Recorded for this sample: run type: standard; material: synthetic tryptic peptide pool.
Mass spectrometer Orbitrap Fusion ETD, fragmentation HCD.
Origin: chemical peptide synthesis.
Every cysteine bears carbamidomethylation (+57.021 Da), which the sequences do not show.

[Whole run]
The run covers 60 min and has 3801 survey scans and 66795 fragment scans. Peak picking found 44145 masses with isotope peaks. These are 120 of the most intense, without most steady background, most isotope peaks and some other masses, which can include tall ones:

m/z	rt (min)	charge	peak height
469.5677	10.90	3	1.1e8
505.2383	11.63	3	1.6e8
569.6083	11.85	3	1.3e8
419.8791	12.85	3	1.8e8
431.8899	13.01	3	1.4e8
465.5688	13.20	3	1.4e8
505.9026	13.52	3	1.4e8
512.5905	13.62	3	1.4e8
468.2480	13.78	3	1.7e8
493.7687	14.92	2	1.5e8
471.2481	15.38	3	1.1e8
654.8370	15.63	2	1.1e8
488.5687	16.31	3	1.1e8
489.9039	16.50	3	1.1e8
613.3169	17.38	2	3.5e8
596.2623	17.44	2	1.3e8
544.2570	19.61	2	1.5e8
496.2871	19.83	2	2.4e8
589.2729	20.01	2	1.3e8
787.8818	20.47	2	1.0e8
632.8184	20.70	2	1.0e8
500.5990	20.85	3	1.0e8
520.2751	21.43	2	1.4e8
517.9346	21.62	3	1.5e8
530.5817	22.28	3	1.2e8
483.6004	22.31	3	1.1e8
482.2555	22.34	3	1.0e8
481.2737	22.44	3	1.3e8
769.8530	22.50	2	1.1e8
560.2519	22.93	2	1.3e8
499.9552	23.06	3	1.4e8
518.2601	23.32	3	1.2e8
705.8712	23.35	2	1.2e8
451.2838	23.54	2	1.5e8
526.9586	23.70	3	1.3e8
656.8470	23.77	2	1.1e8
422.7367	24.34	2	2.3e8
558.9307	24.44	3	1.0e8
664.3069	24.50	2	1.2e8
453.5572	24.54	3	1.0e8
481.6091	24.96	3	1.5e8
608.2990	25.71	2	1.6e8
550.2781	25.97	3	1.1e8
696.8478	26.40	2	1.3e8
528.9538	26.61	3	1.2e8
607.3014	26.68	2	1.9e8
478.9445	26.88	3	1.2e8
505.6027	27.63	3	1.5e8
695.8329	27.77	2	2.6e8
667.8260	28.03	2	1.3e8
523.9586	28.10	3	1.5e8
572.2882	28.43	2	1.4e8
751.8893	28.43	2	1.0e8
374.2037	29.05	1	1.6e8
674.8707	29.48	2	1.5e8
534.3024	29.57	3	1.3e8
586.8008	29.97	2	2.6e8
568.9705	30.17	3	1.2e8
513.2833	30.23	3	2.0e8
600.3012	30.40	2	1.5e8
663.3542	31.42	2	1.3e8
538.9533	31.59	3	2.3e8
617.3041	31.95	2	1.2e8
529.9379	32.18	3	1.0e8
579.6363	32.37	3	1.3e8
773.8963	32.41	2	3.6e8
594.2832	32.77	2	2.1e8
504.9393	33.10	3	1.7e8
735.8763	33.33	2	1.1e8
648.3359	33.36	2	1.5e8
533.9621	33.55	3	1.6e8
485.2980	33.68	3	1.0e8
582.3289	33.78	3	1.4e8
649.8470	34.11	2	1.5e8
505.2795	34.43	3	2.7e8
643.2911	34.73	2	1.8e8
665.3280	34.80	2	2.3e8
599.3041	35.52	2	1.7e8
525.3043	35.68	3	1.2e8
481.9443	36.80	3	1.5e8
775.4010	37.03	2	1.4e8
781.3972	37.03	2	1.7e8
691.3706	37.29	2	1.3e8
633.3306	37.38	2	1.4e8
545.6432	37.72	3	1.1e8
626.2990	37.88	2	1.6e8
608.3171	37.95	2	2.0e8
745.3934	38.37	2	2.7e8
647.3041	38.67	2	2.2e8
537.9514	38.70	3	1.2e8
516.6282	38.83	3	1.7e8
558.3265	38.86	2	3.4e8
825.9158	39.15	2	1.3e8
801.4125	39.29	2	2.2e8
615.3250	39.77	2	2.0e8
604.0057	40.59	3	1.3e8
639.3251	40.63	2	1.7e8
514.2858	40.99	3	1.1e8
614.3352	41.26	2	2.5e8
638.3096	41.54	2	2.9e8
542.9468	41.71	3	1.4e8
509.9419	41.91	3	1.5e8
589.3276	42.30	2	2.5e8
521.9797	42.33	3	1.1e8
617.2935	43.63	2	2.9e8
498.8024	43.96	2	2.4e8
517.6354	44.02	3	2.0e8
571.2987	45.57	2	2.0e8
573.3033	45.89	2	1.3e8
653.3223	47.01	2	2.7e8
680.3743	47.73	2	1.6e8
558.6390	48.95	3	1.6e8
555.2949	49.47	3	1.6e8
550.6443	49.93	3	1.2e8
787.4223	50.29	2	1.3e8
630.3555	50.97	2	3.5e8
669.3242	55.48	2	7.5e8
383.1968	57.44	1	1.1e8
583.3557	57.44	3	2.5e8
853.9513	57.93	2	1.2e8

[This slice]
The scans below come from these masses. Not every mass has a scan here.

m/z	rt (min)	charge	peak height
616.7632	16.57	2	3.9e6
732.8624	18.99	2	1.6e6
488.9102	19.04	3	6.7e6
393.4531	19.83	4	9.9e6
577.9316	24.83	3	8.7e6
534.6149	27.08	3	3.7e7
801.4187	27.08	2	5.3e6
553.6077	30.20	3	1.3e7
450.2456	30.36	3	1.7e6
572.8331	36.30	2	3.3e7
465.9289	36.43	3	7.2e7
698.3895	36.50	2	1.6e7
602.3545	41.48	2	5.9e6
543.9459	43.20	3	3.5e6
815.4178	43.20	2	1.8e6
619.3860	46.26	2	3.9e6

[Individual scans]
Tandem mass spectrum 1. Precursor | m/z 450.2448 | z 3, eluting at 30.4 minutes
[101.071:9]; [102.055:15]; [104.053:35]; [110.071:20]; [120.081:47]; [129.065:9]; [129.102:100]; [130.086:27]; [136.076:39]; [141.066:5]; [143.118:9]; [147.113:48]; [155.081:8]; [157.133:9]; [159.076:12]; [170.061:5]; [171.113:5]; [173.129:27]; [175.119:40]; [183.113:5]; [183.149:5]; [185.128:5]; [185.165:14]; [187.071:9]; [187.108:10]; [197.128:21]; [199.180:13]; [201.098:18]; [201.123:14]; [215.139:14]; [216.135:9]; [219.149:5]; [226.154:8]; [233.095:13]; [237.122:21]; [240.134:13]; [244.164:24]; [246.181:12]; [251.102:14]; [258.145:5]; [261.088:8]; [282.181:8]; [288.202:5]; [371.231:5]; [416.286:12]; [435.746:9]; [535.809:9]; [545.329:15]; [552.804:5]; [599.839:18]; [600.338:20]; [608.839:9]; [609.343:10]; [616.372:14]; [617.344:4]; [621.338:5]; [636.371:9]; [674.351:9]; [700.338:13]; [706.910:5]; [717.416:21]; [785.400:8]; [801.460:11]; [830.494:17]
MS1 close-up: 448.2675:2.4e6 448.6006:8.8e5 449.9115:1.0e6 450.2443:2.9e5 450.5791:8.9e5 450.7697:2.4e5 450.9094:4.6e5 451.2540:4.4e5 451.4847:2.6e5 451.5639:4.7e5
Possible sequences: not identified

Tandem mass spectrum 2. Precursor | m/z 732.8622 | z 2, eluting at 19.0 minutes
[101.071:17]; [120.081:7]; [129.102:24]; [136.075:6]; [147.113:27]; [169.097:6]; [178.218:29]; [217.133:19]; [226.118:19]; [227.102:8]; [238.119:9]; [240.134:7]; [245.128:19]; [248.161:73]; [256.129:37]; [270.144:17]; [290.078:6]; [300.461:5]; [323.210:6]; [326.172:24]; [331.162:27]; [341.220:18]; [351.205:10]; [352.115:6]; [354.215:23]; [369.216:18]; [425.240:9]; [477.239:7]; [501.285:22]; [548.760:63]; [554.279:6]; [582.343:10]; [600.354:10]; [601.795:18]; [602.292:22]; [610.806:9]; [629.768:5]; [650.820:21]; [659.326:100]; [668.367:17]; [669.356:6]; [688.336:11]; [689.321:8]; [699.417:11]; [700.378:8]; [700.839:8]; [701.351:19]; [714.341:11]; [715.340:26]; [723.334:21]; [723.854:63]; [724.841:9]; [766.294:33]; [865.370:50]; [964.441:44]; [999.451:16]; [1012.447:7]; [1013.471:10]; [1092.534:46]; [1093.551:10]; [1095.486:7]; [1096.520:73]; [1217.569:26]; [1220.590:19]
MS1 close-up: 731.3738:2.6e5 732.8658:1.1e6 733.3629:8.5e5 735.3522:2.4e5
Possible sequences:
1. FPQKVVCENDTK | confident
Peak labels:
101.071: imm. Q
120.081: imm. F
129.102: y1-H2O
147.113: y1
217.133: a2
226.118: internal PQ
245.128: b2
248.161: y2
290.078: internal CE
354.215: internal PQK
501.285: b4
582.343: b5-H2O
600.354: b5
601.795: y10-H2O++
602.292: y10-NH3++
610.806: y10++
659.326: y11++
699.417: b6
723.854: parent-H2O++
766.294: y6
865.370: y7
964.441: y8
1092.534: y9
1093.551: y9 13C
1217.569: b10
1220.590: y10

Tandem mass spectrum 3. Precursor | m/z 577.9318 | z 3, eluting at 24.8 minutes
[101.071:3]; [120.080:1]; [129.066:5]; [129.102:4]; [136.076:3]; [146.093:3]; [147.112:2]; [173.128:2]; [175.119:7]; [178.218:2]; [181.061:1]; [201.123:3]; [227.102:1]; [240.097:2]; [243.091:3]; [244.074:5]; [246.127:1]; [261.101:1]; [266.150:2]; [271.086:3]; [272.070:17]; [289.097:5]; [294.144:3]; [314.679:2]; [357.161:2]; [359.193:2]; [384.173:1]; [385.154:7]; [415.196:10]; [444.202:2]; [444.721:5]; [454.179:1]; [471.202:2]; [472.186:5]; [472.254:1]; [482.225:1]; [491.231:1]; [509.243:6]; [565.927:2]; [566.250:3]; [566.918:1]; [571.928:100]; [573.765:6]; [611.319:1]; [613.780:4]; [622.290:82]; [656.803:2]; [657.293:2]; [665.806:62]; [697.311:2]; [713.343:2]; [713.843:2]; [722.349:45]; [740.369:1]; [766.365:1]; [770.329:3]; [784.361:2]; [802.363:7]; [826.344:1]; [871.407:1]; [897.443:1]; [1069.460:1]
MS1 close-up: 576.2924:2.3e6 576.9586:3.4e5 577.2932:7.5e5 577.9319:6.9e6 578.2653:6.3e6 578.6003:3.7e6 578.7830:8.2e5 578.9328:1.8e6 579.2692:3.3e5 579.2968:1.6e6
Possible sequences:
1. QCLSPEEMERAPER | confident
Peak labels:
101.071: a1
173.128: internal LS-CO
175.119: y1
201.123: internal LS
227.102: internal PE
261.101: a2
271.086: b2-H2O
272.070: b2-NH3
289.097: b2
314.679: y5++
384.173: b3-H2O
385.154: b3-NH3
444.202: y11+++
444.721: y7++
471.202: b4-H2O
472.186: b4-NH3
472.254: y4
509.243: y8++
571.928: parent-H2O+++
573.765: y9++
613.780: y10-NH3++
622.290: y10++
656.803: y11-H2O++
665.806: y11++
713.343: y12-H2O++
713.843: y12-H2O++ 13C
722.349: y12++
740.369: y6-NH3
770.329: b13-H2O++
802.363: y13++
826.344: b7-H2O
871.407: y7-NH3

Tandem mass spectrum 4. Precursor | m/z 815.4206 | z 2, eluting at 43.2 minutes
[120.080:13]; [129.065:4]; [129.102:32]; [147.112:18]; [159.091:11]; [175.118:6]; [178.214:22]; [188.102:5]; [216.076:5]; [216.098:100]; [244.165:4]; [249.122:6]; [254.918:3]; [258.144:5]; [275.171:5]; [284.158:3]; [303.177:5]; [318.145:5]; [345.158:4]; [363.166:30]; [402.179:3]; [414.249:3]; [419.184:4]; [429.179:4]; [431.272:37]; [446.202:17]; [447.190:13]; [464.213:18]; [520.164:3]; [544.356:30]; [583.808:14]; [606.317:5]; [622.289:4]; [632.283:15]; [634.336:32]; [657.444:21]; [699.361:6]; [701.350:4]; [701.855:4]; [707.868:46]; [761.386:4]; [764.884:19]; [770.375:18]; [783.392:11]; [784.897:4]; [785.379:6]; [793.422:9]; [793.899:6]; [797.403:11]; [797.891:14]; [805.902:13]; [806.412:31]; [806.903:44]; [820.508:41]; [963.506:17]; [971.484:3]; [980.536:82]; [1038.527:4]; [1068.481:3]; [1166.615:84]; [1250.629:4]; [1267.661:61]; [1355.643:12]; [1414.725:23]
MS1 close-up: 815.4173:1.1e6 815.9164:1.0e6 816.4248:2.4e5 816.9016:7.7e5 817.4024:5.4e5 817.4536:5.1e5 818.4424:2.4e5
Possible sequences:
1. TNFTWCYLLRQK | probable
Peak labels:
120.080: imm. F
129.102: y1-H2O
147.112: y1
159.091: imm. W
188.102: a2
216.098: b2
249.122: internal FT
258.144: y2-NH3
275.171: y2
345.158: b3-H2O
363.166: b3
414.249: y3-NH3
431.272: y3
446.202: b4-H2O
447.190: b4-NH3
464.213: b4
544.356: y4
583.808: y8++
632.283: b5-H2O
634.336: y9++
657.444: y5
699.361: y10-NH3++
707.868: y10++
764.884: y11++
806.412: parent-H2O++
806.903: parent-NH3++
820.508: y6
963.506: y7-NH3
980.536: y7
1166.615: y8
1250.629: y9-NH3
1267.661: y9
1355.643: b10
1414.725: y10

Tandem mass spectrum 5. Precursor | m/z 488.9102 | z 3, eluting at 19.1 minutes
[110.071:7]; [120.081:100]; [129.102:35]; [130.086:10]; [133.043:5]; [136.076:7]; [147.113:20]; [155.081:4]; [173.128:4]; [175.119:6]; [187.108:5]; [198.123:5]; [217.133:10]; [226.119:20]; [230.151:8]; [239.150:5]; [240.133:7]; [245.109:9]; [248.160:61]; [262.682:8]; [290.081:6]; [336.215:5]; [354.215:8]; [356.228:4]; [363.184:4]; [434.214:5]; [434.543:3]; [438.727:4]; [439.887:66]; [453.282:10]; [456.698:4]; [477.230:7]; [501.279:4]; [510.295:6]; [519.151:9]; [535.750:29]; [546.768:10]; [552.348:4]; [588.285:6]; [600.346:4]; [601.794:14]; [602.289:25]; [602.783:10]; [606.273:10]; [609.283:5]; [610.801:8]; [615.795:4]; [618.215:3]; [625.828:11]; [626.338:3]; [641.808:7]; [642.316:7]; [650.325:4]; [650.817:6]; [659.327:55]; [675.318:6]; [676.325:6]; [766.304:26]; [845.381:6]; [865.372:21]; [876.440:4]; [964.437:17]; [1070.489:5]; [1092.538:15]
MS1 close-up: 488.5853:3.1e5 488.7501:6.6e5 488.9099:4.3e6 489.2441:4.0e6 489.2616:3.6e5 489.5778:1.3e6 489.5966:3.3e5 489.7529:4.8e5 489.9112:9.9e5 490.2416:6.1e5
The same neutral mass as scan 2, in a different charge state and at about the same time. Recurring here: scan 2's y1, y2, y6, y7, y8, y9, y10++ and y11++.
Possible sequences:
1. FPQKVVCENDTK | confident
Peak labels:
120.081: imm. F
129.102: y1-H2O
130.086: y1-NH3
133.043: imm. C(cam)
147.113: y1
198.123: internal PQ-CO
217.133: a2
226.119: internal PQ
230.151: y2-H2O
248.160: y2
290.081: internal CE
354.215: internal PQK
356.228: internal QKV
363.184: y3
439.887: y11+++
453.282: internal PQKV
477.230: y4
501.279: b4
519.151: internal CEND
546.768: y9++
552.348: internal PQKVV
600.346: b5
601.794: y10-H2O++
602.289: y10-NH3++
602.783: y10-NH3++ 13C
606.273: y5
609.283: b10++
610.801: y10++
650.325: y11-H2O++
650.817: y11-H2O++ 13C
659.327: y11++
766.304: y6
865.372: y7
964.437: y8
1092.538: y9

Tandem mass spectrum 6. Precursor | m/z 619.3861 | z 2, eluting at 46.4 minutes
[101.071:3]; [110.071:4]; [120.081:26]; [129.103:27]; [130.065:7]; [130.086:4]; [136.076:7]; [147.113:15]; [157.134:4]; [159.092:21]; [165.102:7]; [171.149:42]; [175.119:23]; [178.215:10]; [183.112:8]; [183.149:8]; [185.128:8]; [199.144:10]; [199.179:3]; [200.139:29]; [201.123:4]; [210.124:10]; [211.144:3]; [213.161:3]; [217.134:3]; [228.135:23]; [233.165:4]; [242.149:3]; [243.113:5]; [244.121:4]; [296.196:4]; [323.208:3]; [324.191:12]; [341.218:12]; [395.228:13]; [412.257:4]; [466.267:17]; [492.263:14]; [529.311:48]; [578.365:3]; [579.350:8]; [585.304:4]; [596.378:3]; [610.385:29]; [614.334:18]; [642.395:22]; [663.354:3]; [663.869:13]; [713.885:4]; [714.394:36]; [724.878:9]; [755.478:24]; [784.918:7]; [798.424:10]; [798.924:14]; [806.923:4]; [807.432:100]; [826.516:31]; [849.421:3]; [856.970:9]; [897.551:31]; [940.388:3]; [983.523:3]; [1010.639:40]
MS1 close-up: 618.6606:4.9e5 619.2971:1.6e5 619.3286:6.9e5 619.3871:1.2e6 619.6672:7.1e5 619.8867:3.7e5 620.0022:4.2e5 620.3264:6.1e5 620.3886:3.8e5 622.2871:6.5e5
Possible sequences:
1. QVLAALLPVTGR | confident
Peak labels:
101.071: a1
157.134: internal LA-CO
175.119: y1
183.112: internal VT-H2O
183.149: internal LP-CO
185.128: internal LA
200.139: a2
201.123: internal VT
210.124: b2-H2O
211.144: internal LP
213.161: internal VL
228.135: b2
323.208: b3-H2O
324.191: b3-NH3
341.218: b3
395.228: b4-NH3
412.257: b4
466.267: b5-NH3
529.311: y5
578.365: b6-H2O
579.350: b6-NH3
596.378: b6
610.385: parent-H2O++
642.395: y6
755.478: y7
826.516: y8
897.551: y9
1010.639: y10

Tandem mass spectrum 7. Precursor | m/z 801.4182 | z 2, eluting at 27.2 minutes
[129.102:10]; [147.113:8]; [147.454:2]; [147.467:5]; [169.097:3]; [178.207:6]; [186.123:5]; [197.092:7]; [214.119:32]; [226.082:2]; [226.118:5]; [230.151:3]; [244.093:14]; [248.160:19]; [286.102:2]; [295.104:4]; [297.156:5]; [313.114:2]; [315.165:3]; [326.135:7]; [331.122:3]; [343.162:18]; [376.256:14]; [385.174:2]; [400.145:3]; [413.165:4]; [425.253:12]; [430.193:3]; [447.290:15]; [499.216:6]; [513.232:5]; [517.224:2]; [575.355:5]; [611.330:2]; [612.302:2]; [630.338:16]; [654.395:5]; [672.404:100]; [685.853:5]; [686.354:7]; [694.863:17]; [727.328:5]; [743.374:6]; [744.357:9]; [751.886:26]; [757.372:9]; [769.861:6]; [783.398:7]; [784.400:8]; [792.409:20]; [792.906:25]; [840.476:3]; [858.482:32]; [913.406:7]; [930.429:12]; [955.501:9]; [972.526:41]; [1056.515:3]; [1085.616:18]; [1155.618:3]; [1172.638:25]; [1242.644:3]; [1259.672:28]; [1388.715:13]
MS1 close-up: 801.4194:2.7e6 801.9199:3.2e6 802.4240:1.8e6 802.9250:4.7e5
Possible sequences:
1. VNESSLNWPQAKTK | confident
Peak labels:
129.102: y1-H2O
147.113: y1
186.123: a2
197.092: b2-NH3
214.119: b2
226.082: internal NE-H2O
226.118: internal PQ
230.151: y2-H2O
244.093: internal NE
248.160: y2
297.156: internal PQA
313.114: internal NES-H2O
315.165: a3
326.135: b3-NH3
331.122: internal NES
343.162: b3
376.256: y3
413.165: b4-NH3
425.253: internal PQAK
430.193: b4
447.290: y4
499.216: b5-H2O
517.224: b5
575.355: y5
612.302: b6-H2O
630.338: y11++
654.395: y6-H2O
672.404: y6
685.853: y12-H2O++
686.354: y12-NH3++
694.863: y12++
727.328: b7-NH3
743.374: y13-NH3++
744.357: b7
751.886: y13++
792.409: parent-H2O++
792.906: parent-NH3++
840.476: y7-H2O
858.482: y7
913.406: b8-NH3
930.429: b8
955.501: y8-NH3
972.526: y8
1085.616: y9
1155.618: y10-NH3
1172.638: y10
1242.644: y11-NH3
1259.672: y11
1388.715: y12

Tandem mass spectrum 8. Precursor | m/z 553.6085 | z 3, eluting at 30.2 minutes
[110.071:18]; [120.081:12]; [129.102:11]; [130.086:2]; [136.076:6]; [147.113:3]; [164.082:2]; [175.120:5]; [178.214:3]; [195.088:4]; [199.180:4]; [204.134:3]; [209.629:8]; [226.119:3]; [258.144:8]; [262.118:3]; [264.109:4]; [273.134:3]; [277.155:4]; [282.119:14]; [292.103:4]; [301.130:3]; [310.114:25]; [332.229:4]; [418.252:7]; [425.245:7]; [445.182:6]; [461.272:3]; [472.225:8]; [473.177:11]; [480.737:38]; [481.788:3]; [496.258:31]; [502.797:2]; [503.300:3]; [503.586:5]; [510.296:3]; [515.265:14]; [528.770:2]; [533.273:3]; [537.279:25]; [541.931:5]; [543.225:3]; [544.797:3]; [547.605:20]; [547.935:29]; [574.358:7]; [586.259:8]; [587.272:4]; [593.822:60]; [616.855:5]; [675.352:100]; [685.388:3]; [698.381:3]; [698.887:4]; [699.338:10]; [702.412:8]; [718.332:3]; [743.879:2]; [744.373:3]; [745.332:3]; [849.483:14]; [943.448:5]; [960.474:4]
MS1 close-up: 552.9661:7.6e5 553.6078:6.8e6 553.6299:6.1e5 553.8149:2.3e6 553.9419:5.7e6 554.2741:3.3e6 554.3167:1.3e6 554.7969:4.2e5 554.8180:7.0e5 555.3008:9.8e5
Possible sequences:
1. N(+0.98)GHYIIPQMADRSR | confident
Peak labels:
110.071: imm. H
136.076: imm. Y
175.120: y1
195.088: internal GH
209.629: y3++
226.119: internal PQ
273.134: internal HY-CO
277.155: internal YI
282.119: a3
292.103: b3-H2O
301.130: internal HY
310.114: b3
418.252: y3
445.182: a4
472.225: y8-NH3++
473.177: b4
480.737: y8++
496.258: y12+++
515.265: y4-H2O
528.770: y9-NH3++
533.273: y4
537.279: y9++
543.225: internal PQMAD
547.605: parent-H2O+++
547.935: parent-NH3+++
586.259: b5
587.272: b5 13C
593.822: y10++
675.352: y11++
699.338: b6
718.332: y6-NH3
743.879: y12++
744.373: y12++ 13C
943.448: y8-NH3
960.474: y8

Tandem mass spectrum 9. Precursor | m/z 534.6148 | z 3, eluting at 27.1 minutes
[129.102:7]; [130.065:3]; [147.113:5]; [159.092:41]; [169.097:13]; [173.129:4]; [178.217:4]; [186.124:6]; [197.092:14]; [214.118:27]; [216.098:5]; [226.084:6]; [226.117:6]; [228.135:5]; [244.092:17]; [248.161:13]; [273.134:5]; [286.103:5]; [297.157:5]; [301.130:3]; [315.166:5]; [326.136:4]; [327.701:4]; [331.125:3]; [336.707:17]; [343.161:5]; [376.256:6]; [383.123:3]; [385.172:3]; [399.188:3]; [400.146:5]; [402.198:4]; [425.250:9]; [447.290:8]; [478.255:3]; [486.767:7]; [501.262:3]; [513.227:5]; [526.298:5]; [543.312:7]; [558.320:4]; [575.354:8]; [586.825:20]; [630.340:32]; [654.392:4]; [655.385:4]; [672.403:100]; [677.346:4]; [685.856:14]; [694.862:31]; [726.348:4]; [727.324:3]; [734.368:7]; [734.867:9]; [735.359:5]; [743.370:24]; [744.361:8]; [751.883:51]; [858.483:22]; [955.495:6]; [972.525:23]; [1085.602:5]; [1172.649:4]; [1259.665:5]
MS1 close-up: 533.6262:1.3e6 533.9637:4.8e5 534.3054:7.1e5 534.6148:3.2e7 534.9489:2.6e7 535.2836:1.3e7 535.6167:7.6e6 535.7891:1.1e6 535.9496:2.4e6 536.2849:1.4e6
Same neutral mass as scan 7, in a different charge state and at about the same time. Recurring here: scan 7's y7, y8, y9, y10, y11, y11++, y12++ and y13++.
Possible sequences:
1. VNESSLNWPQAKTK | confident
Peak labels:
129.102: y1-H2O
147.113: y1
159.092: imm. W
186.124: a2
197.092: b2-NH3
214.118: b2
216.098: internal NE-CO
226.084: internal NE-H2O
226.117: internal PQ
228.135: internal LN
244.092: internal NE
248.161: y2
273.134: internal NW-CO
297.157: internal PQA
301.130: internal NW
315.166: a3
326.136: b3-NH3
327.701: y6-H2O++
331.125: internal NES
336.707: y6++
343.161: b3
376.256: y3
402.198: internal SSLN
425.250: internal PQAK
447.290: y4
478.255: y8-NH3++
486.767: y8++
526.298: internal PQAKT
543.312: y9++
558.320: y5-NH3
575.354: y5
586.825: y10++
630.340: y11++
654.392: y6-H2O
655.385: y6-NH3
672.403: y6
685.856: y12-H2O++
694.862: y12++
726.348: b7-H2O
727.324: b7-NH3
743.370: y13-NH3++
751.883: y13++
858.483: y7
955.495: y8-NH3
972.525: y8
1085.602: y9
1172.649: y10
1259.665: y11

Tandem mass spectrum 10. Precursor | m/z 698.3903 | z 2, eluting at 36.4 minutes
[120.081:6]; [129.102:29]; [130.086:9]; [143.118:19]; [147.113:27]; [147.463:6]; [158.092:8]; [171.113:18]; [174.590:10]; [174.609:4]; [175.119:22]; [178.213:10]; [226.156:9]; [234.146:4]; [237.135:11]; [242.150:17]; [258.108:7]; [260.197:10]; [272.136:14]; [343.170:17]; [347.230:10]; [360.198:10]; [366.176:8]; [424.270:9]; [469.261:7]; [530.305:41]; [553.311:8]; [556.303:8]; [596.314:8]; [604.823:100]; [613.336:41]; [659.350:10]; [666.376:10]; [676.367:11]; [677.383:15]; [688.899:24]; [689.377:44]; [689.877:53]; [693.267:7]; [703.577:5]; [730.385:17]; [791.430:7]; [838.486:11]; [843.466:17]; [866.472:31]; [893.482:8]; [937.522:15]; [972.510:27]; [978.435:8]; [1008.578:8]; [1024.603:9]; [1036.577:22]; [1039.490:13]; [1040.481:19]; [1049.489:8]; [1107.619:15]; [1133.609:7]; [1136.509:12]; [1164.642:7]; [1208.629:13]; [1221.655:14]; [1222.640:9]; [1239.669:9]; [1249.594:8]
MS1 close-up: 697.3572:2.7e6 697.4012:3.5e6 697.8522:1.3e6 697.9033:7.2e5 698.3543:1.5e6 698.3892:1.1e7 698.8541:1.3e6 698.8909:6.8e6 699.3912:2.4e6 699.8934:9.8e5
Possible sequences:
1. GLPRELAEAVAGGR | confident
Peak labels:
143.118: a2
158.092: y1-NH3
171.113: b2
175.119: y1
242.150: internal AVA
272.136: y3-NH3
343.170: y4-NH3
360.198: y4
424.270: b4
469.261: b9++
530.305: y6
553.311: b5
556.303: y11-NH3++
604.823: y12-NH3++
613.336: y12++
659.350: y7
689.377: parent-H2O++
689.877: parent-NH3++
730.385: y8
838.486: a8
843.466: y9
866.472: b8
937.522: b9
972.510: y10
1008.578: a10
1036.577: b10
1107.619: b11
1164.642: b12
1208.629: y12-NH3
1221.655: b13
1222.640: b13 13C

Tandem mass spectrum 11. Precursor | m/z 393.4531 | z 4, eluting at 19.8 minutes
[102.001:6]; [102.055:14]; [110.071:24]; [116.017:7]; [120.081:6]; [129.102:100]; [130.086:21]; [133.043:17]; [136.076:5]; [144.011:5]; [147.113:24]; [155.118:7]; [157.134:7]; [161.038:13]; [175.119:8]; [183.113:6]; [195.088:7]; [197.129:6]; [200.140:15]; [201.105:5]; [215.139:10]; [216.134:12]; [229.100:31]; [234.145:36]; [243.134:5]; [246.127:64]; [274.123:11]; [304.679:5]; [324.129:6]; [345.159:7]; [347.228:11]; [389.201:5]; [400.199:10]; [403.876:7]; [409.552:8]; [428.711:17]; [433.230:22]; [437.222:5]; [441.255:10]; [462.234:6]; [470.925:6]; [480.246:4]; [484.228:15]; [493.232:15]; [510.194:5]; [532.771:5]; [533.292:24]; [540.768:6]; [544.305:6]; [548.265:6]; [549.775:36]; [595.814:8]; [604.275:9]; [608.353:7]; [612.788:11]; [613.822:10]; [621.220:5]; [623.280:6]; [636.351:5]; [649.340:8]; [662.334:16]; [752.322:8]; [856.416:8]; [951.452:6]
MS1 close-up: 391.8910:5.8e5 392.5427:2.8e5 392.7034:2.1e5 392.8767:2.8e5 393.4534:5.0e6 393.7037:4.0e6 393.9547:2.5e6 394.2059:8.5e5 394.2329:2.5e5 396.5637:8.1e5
Possible sequences:
1. CIAKLEGHEGEISK | confident
Peak labels:
102.055: imm. E
110.071: imm. H
129.102: y1-H2O
130.086: y1-NH3
133.043: a1
147.113: y1
195.088: internal GH
200.140: internal AK
215.139: internal LE-CO
216.134: y2-H2O
234.145: y2
243.134: internal LE
246.127: a2
274.123: b2
324.129: internal EGH
345.159: b3
347.228: y3
400.199: y7++
409.552: y11+++
428.711: y8++
433.230: y12+++
470.925: y13+++
484.228: y9-H2O++
493.232: y9++
533.292: y5
540.768: y10-H2O++
548.265: b10++
549.775: y10++
604.275: b11-NH3++
612.788: b11++
613.822: y11++
649.340: y12++
662.334: y6
856.416: y8

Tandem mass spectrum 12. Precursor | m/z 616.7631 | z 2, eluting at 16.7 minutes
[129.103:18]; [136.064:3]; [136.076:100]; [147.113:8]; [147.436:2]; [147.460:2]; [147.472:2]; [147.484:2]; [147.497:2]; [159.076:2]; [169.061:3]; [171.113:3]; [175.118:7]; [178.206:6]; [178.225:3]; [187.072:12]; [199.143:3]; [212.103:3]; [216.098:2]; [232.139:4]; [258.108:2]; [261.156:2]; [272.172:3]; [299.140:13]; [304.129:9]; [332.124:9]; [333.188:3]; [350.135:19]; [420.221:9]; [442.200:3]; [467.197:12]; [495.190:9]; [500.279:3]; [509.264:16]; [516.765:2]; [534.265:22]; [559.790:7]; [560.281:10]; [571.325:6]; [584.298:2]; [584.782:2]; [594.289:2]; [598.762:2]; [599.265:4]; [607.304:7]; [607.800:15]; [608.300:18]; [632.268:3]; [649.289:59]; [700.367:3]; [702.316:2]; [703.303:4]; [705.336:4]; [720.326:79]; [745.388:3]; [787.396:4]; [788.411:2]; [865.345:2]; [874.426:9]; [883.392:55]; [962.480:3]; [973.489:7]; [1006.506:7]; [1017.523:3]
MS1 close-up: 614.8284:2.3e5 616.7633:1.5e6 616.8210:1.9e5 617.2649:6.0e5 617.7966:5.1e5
Possible sequences:
1. EGYYADNSTGR | confident
Peak labels:
136.076: imm. Y
159.076: a2
169.061: b2-H2O
175.118: y1
187.072: b2
232.139: y2
332.124: b3-H2O
333.188: y3
350.135: b3
420.221: y4
442.200: y8++
495.190: b4-H2O
534.265: y5
632.268: y6-NH3
649.289: y6
702.316: y7-H2O
703.303: y7-NH3
720.326: y7
883.392: y8

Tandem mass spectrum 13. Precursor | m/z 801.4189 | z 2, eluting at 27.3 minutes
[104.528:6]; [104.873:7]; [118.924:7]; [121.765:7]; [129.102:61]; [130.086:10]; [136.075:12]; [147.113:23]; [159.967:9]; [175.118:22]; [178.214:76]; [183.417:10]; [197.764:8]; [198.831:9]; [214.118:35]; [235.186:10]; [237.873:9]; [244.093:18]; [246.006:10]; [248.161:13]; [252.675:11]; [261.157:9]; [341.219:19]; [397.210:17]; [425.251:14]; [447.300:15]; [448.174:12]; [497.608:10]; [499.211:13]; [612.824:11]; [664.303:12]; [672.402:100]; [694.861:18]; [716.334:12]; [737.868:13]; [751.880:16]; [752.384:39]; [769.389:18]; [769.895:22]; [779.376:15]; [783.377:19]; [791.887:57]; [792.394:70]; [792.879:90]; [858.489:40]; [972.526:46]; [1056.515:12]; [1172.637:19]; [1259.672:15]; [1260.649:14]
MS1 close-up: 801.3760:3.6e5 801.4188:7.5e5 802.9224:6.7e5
Same neutral mass as scan 9, at another charge and at about the same time. The peaks in common include scan 9's y2, y6, y7, y8, y10, y11, y12++ and y13++.
Possible sequences:
1. VNESSLNWPQAKTK | confident
Peak labels:
129.102: y1-H2O
130.086: y1-NH3
147.113: y1
214.118: b2
244.093: internal NE
248.161: y2
425.251: internal PQAK
499.211: b5-H2O
672.402: y6
694.861: y12++
751.880: y13++
858.489: y7
972.526: y8
1172.637: y10
1259.672: y11

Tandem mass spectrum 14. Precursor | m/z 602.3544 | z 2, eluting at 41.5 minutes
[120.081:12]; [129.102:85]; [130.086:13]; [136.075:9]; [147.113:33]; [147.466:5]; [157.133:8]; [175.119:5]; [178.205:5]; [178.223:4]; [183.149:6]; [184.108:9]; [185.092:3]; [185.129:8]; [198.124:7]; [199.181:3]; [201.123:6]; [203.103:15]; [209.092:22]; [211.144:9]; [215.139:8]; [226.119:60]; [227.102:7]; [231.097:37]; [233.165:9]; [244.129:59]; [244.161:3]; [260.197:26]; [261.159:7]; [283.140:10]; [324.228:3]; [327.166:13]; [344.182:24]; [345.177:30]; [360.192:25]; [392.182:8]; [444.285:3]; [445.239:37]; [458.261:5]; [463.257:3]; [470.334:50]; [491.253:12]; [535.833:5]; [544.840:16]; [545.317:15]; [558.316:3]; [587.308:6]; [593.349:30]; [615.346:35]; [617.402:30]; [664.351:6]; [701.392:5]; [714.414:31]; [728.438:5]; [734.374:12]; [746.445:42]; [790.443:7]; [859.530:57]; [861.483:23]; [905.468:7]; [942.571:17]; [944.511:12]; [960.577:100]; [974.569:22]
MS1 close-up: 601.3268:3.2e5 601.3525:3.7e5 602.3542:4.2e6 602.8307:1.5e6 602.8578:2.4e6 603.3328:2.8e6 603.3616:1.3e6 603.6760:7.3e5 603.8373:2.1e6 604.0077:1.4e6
Possible sequences:
1. DKTIEFPILK | confident
Peak labels:
120.081: imm. F
129.102: y1-H2O
130.086: y1-NH3
147.113: y1
183.149: internal PI-CO
211.144: internal PI
215.139: internal TI
226.119: b2-H2O
227.102: b2-NH3
244.129: b2
260.197: y2
324.228: internal PIL
327.166: b3-H2O
344.182: internal TIE
345.177: b3
458.261: b4
470.334: y4
491.253: internal TIEF
535.833: y9-H2O++
544.840: y9++
587.308: b5
593.349: parent-H2O++
617.402: y5
728.438: y6-H2O
734.374: b6
746.445: y6
859.530: y7
942.571: y8-H2O
944.511: b8
960.577: y8

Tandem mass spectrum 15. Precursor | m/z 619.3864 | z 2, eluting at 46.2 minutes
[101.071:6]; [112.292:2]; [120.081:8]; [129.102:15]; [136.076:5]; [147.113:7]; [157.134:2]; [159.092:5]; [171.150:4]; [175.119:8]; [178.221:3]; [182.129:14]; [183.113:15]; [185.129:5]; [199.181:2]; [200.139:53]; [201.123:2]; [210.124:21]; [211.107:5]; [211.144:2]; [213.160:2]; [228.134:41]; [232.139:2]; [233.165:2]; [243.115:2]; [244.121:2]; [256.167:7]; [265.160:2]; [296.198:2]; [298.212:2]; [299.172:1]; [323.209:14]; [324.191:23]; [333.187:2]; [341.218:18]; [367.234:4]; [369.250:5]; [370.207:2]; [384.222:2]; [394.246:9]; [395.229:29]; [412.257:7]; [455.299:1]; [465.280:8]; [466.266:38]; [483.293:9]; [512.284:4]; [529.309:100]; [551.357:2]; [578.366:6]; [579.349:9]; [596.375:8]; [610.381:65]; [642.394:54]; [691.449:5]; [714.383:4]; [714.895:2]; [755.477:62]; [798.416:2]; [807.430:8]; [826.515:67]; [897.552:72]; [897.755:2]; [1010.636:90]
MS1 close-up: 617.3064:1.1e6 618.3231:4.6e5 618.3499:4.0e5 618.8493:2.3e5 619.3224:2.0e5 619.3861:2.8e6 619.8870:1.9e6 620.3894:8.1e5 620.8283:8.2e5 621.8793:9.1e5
Same precursor as scan 6 and at about the same time. Shared peaks include that scan's b6, y1, y5, y6, y7, y8, y9 and y10.
Possible sequences:
1. QVLAALLPVTGR | confident
Peak labels:
101.071: a1
157.134: internal LA-CO
175.119: y1
183.113: internal VT-H2O
185.129: internal LA
200.139: a2
201.123: internal VT
210.124: b2-H2O
211.107: b2-NH3
211.144: internal LP
213.160: internal VL
228.134: b2
232.139: y2
256.167: internal LAA
298.212: internal ALL
323.209: b3-H2O
324.191: b3-NH3
333.187: y3
341.218: b3
369.250: internal LAAL
394.246: b4-H2O
395.229: b4-NH3
412.257: b4
455.299: a5
465.280: b5-H2O
466.266: b5-NH3
483.293: b5
512.284: y5-NH3
529.309: y5
578.366: b6-H2O
579.349: b6-NH3
596.375: b6
610.381: parent-H2O++
642.394: y6
691.449: b7-H2O
755.477: y7
826.515: y8
897.552: y9
1010.636: y10

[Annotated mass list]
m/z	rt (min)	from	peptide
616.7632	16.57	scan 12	EGYYADNSTGR
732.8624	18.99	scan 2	FPQKVVCENDTK
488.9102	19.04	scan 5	FPQKVVCENDTK
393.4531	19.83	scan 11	CIAKLEGHEGEISK
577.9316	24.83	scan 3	QCLSPEEMERAPER
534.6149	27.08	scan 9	VNESSLNWPQAKTK
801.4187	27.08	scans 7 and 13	VNESSLNWPQAKTK
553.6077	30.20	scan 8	N(+0.98)GHYIIPQMADRSR
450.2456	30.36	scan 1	unassigned
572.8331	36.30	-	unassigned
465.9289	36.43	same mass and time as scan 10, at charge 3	GLPRELAEAVAGGR
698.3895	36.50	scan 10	GLPRELAEAVAGGR
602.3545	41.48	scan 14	DKTIEFPILK
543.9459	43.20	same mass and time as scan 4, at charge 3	TNFTWCYLLRQK
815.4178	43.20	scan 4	TNFTWCYLLRQK
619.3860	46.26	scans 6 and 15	QVLAALLPVTGR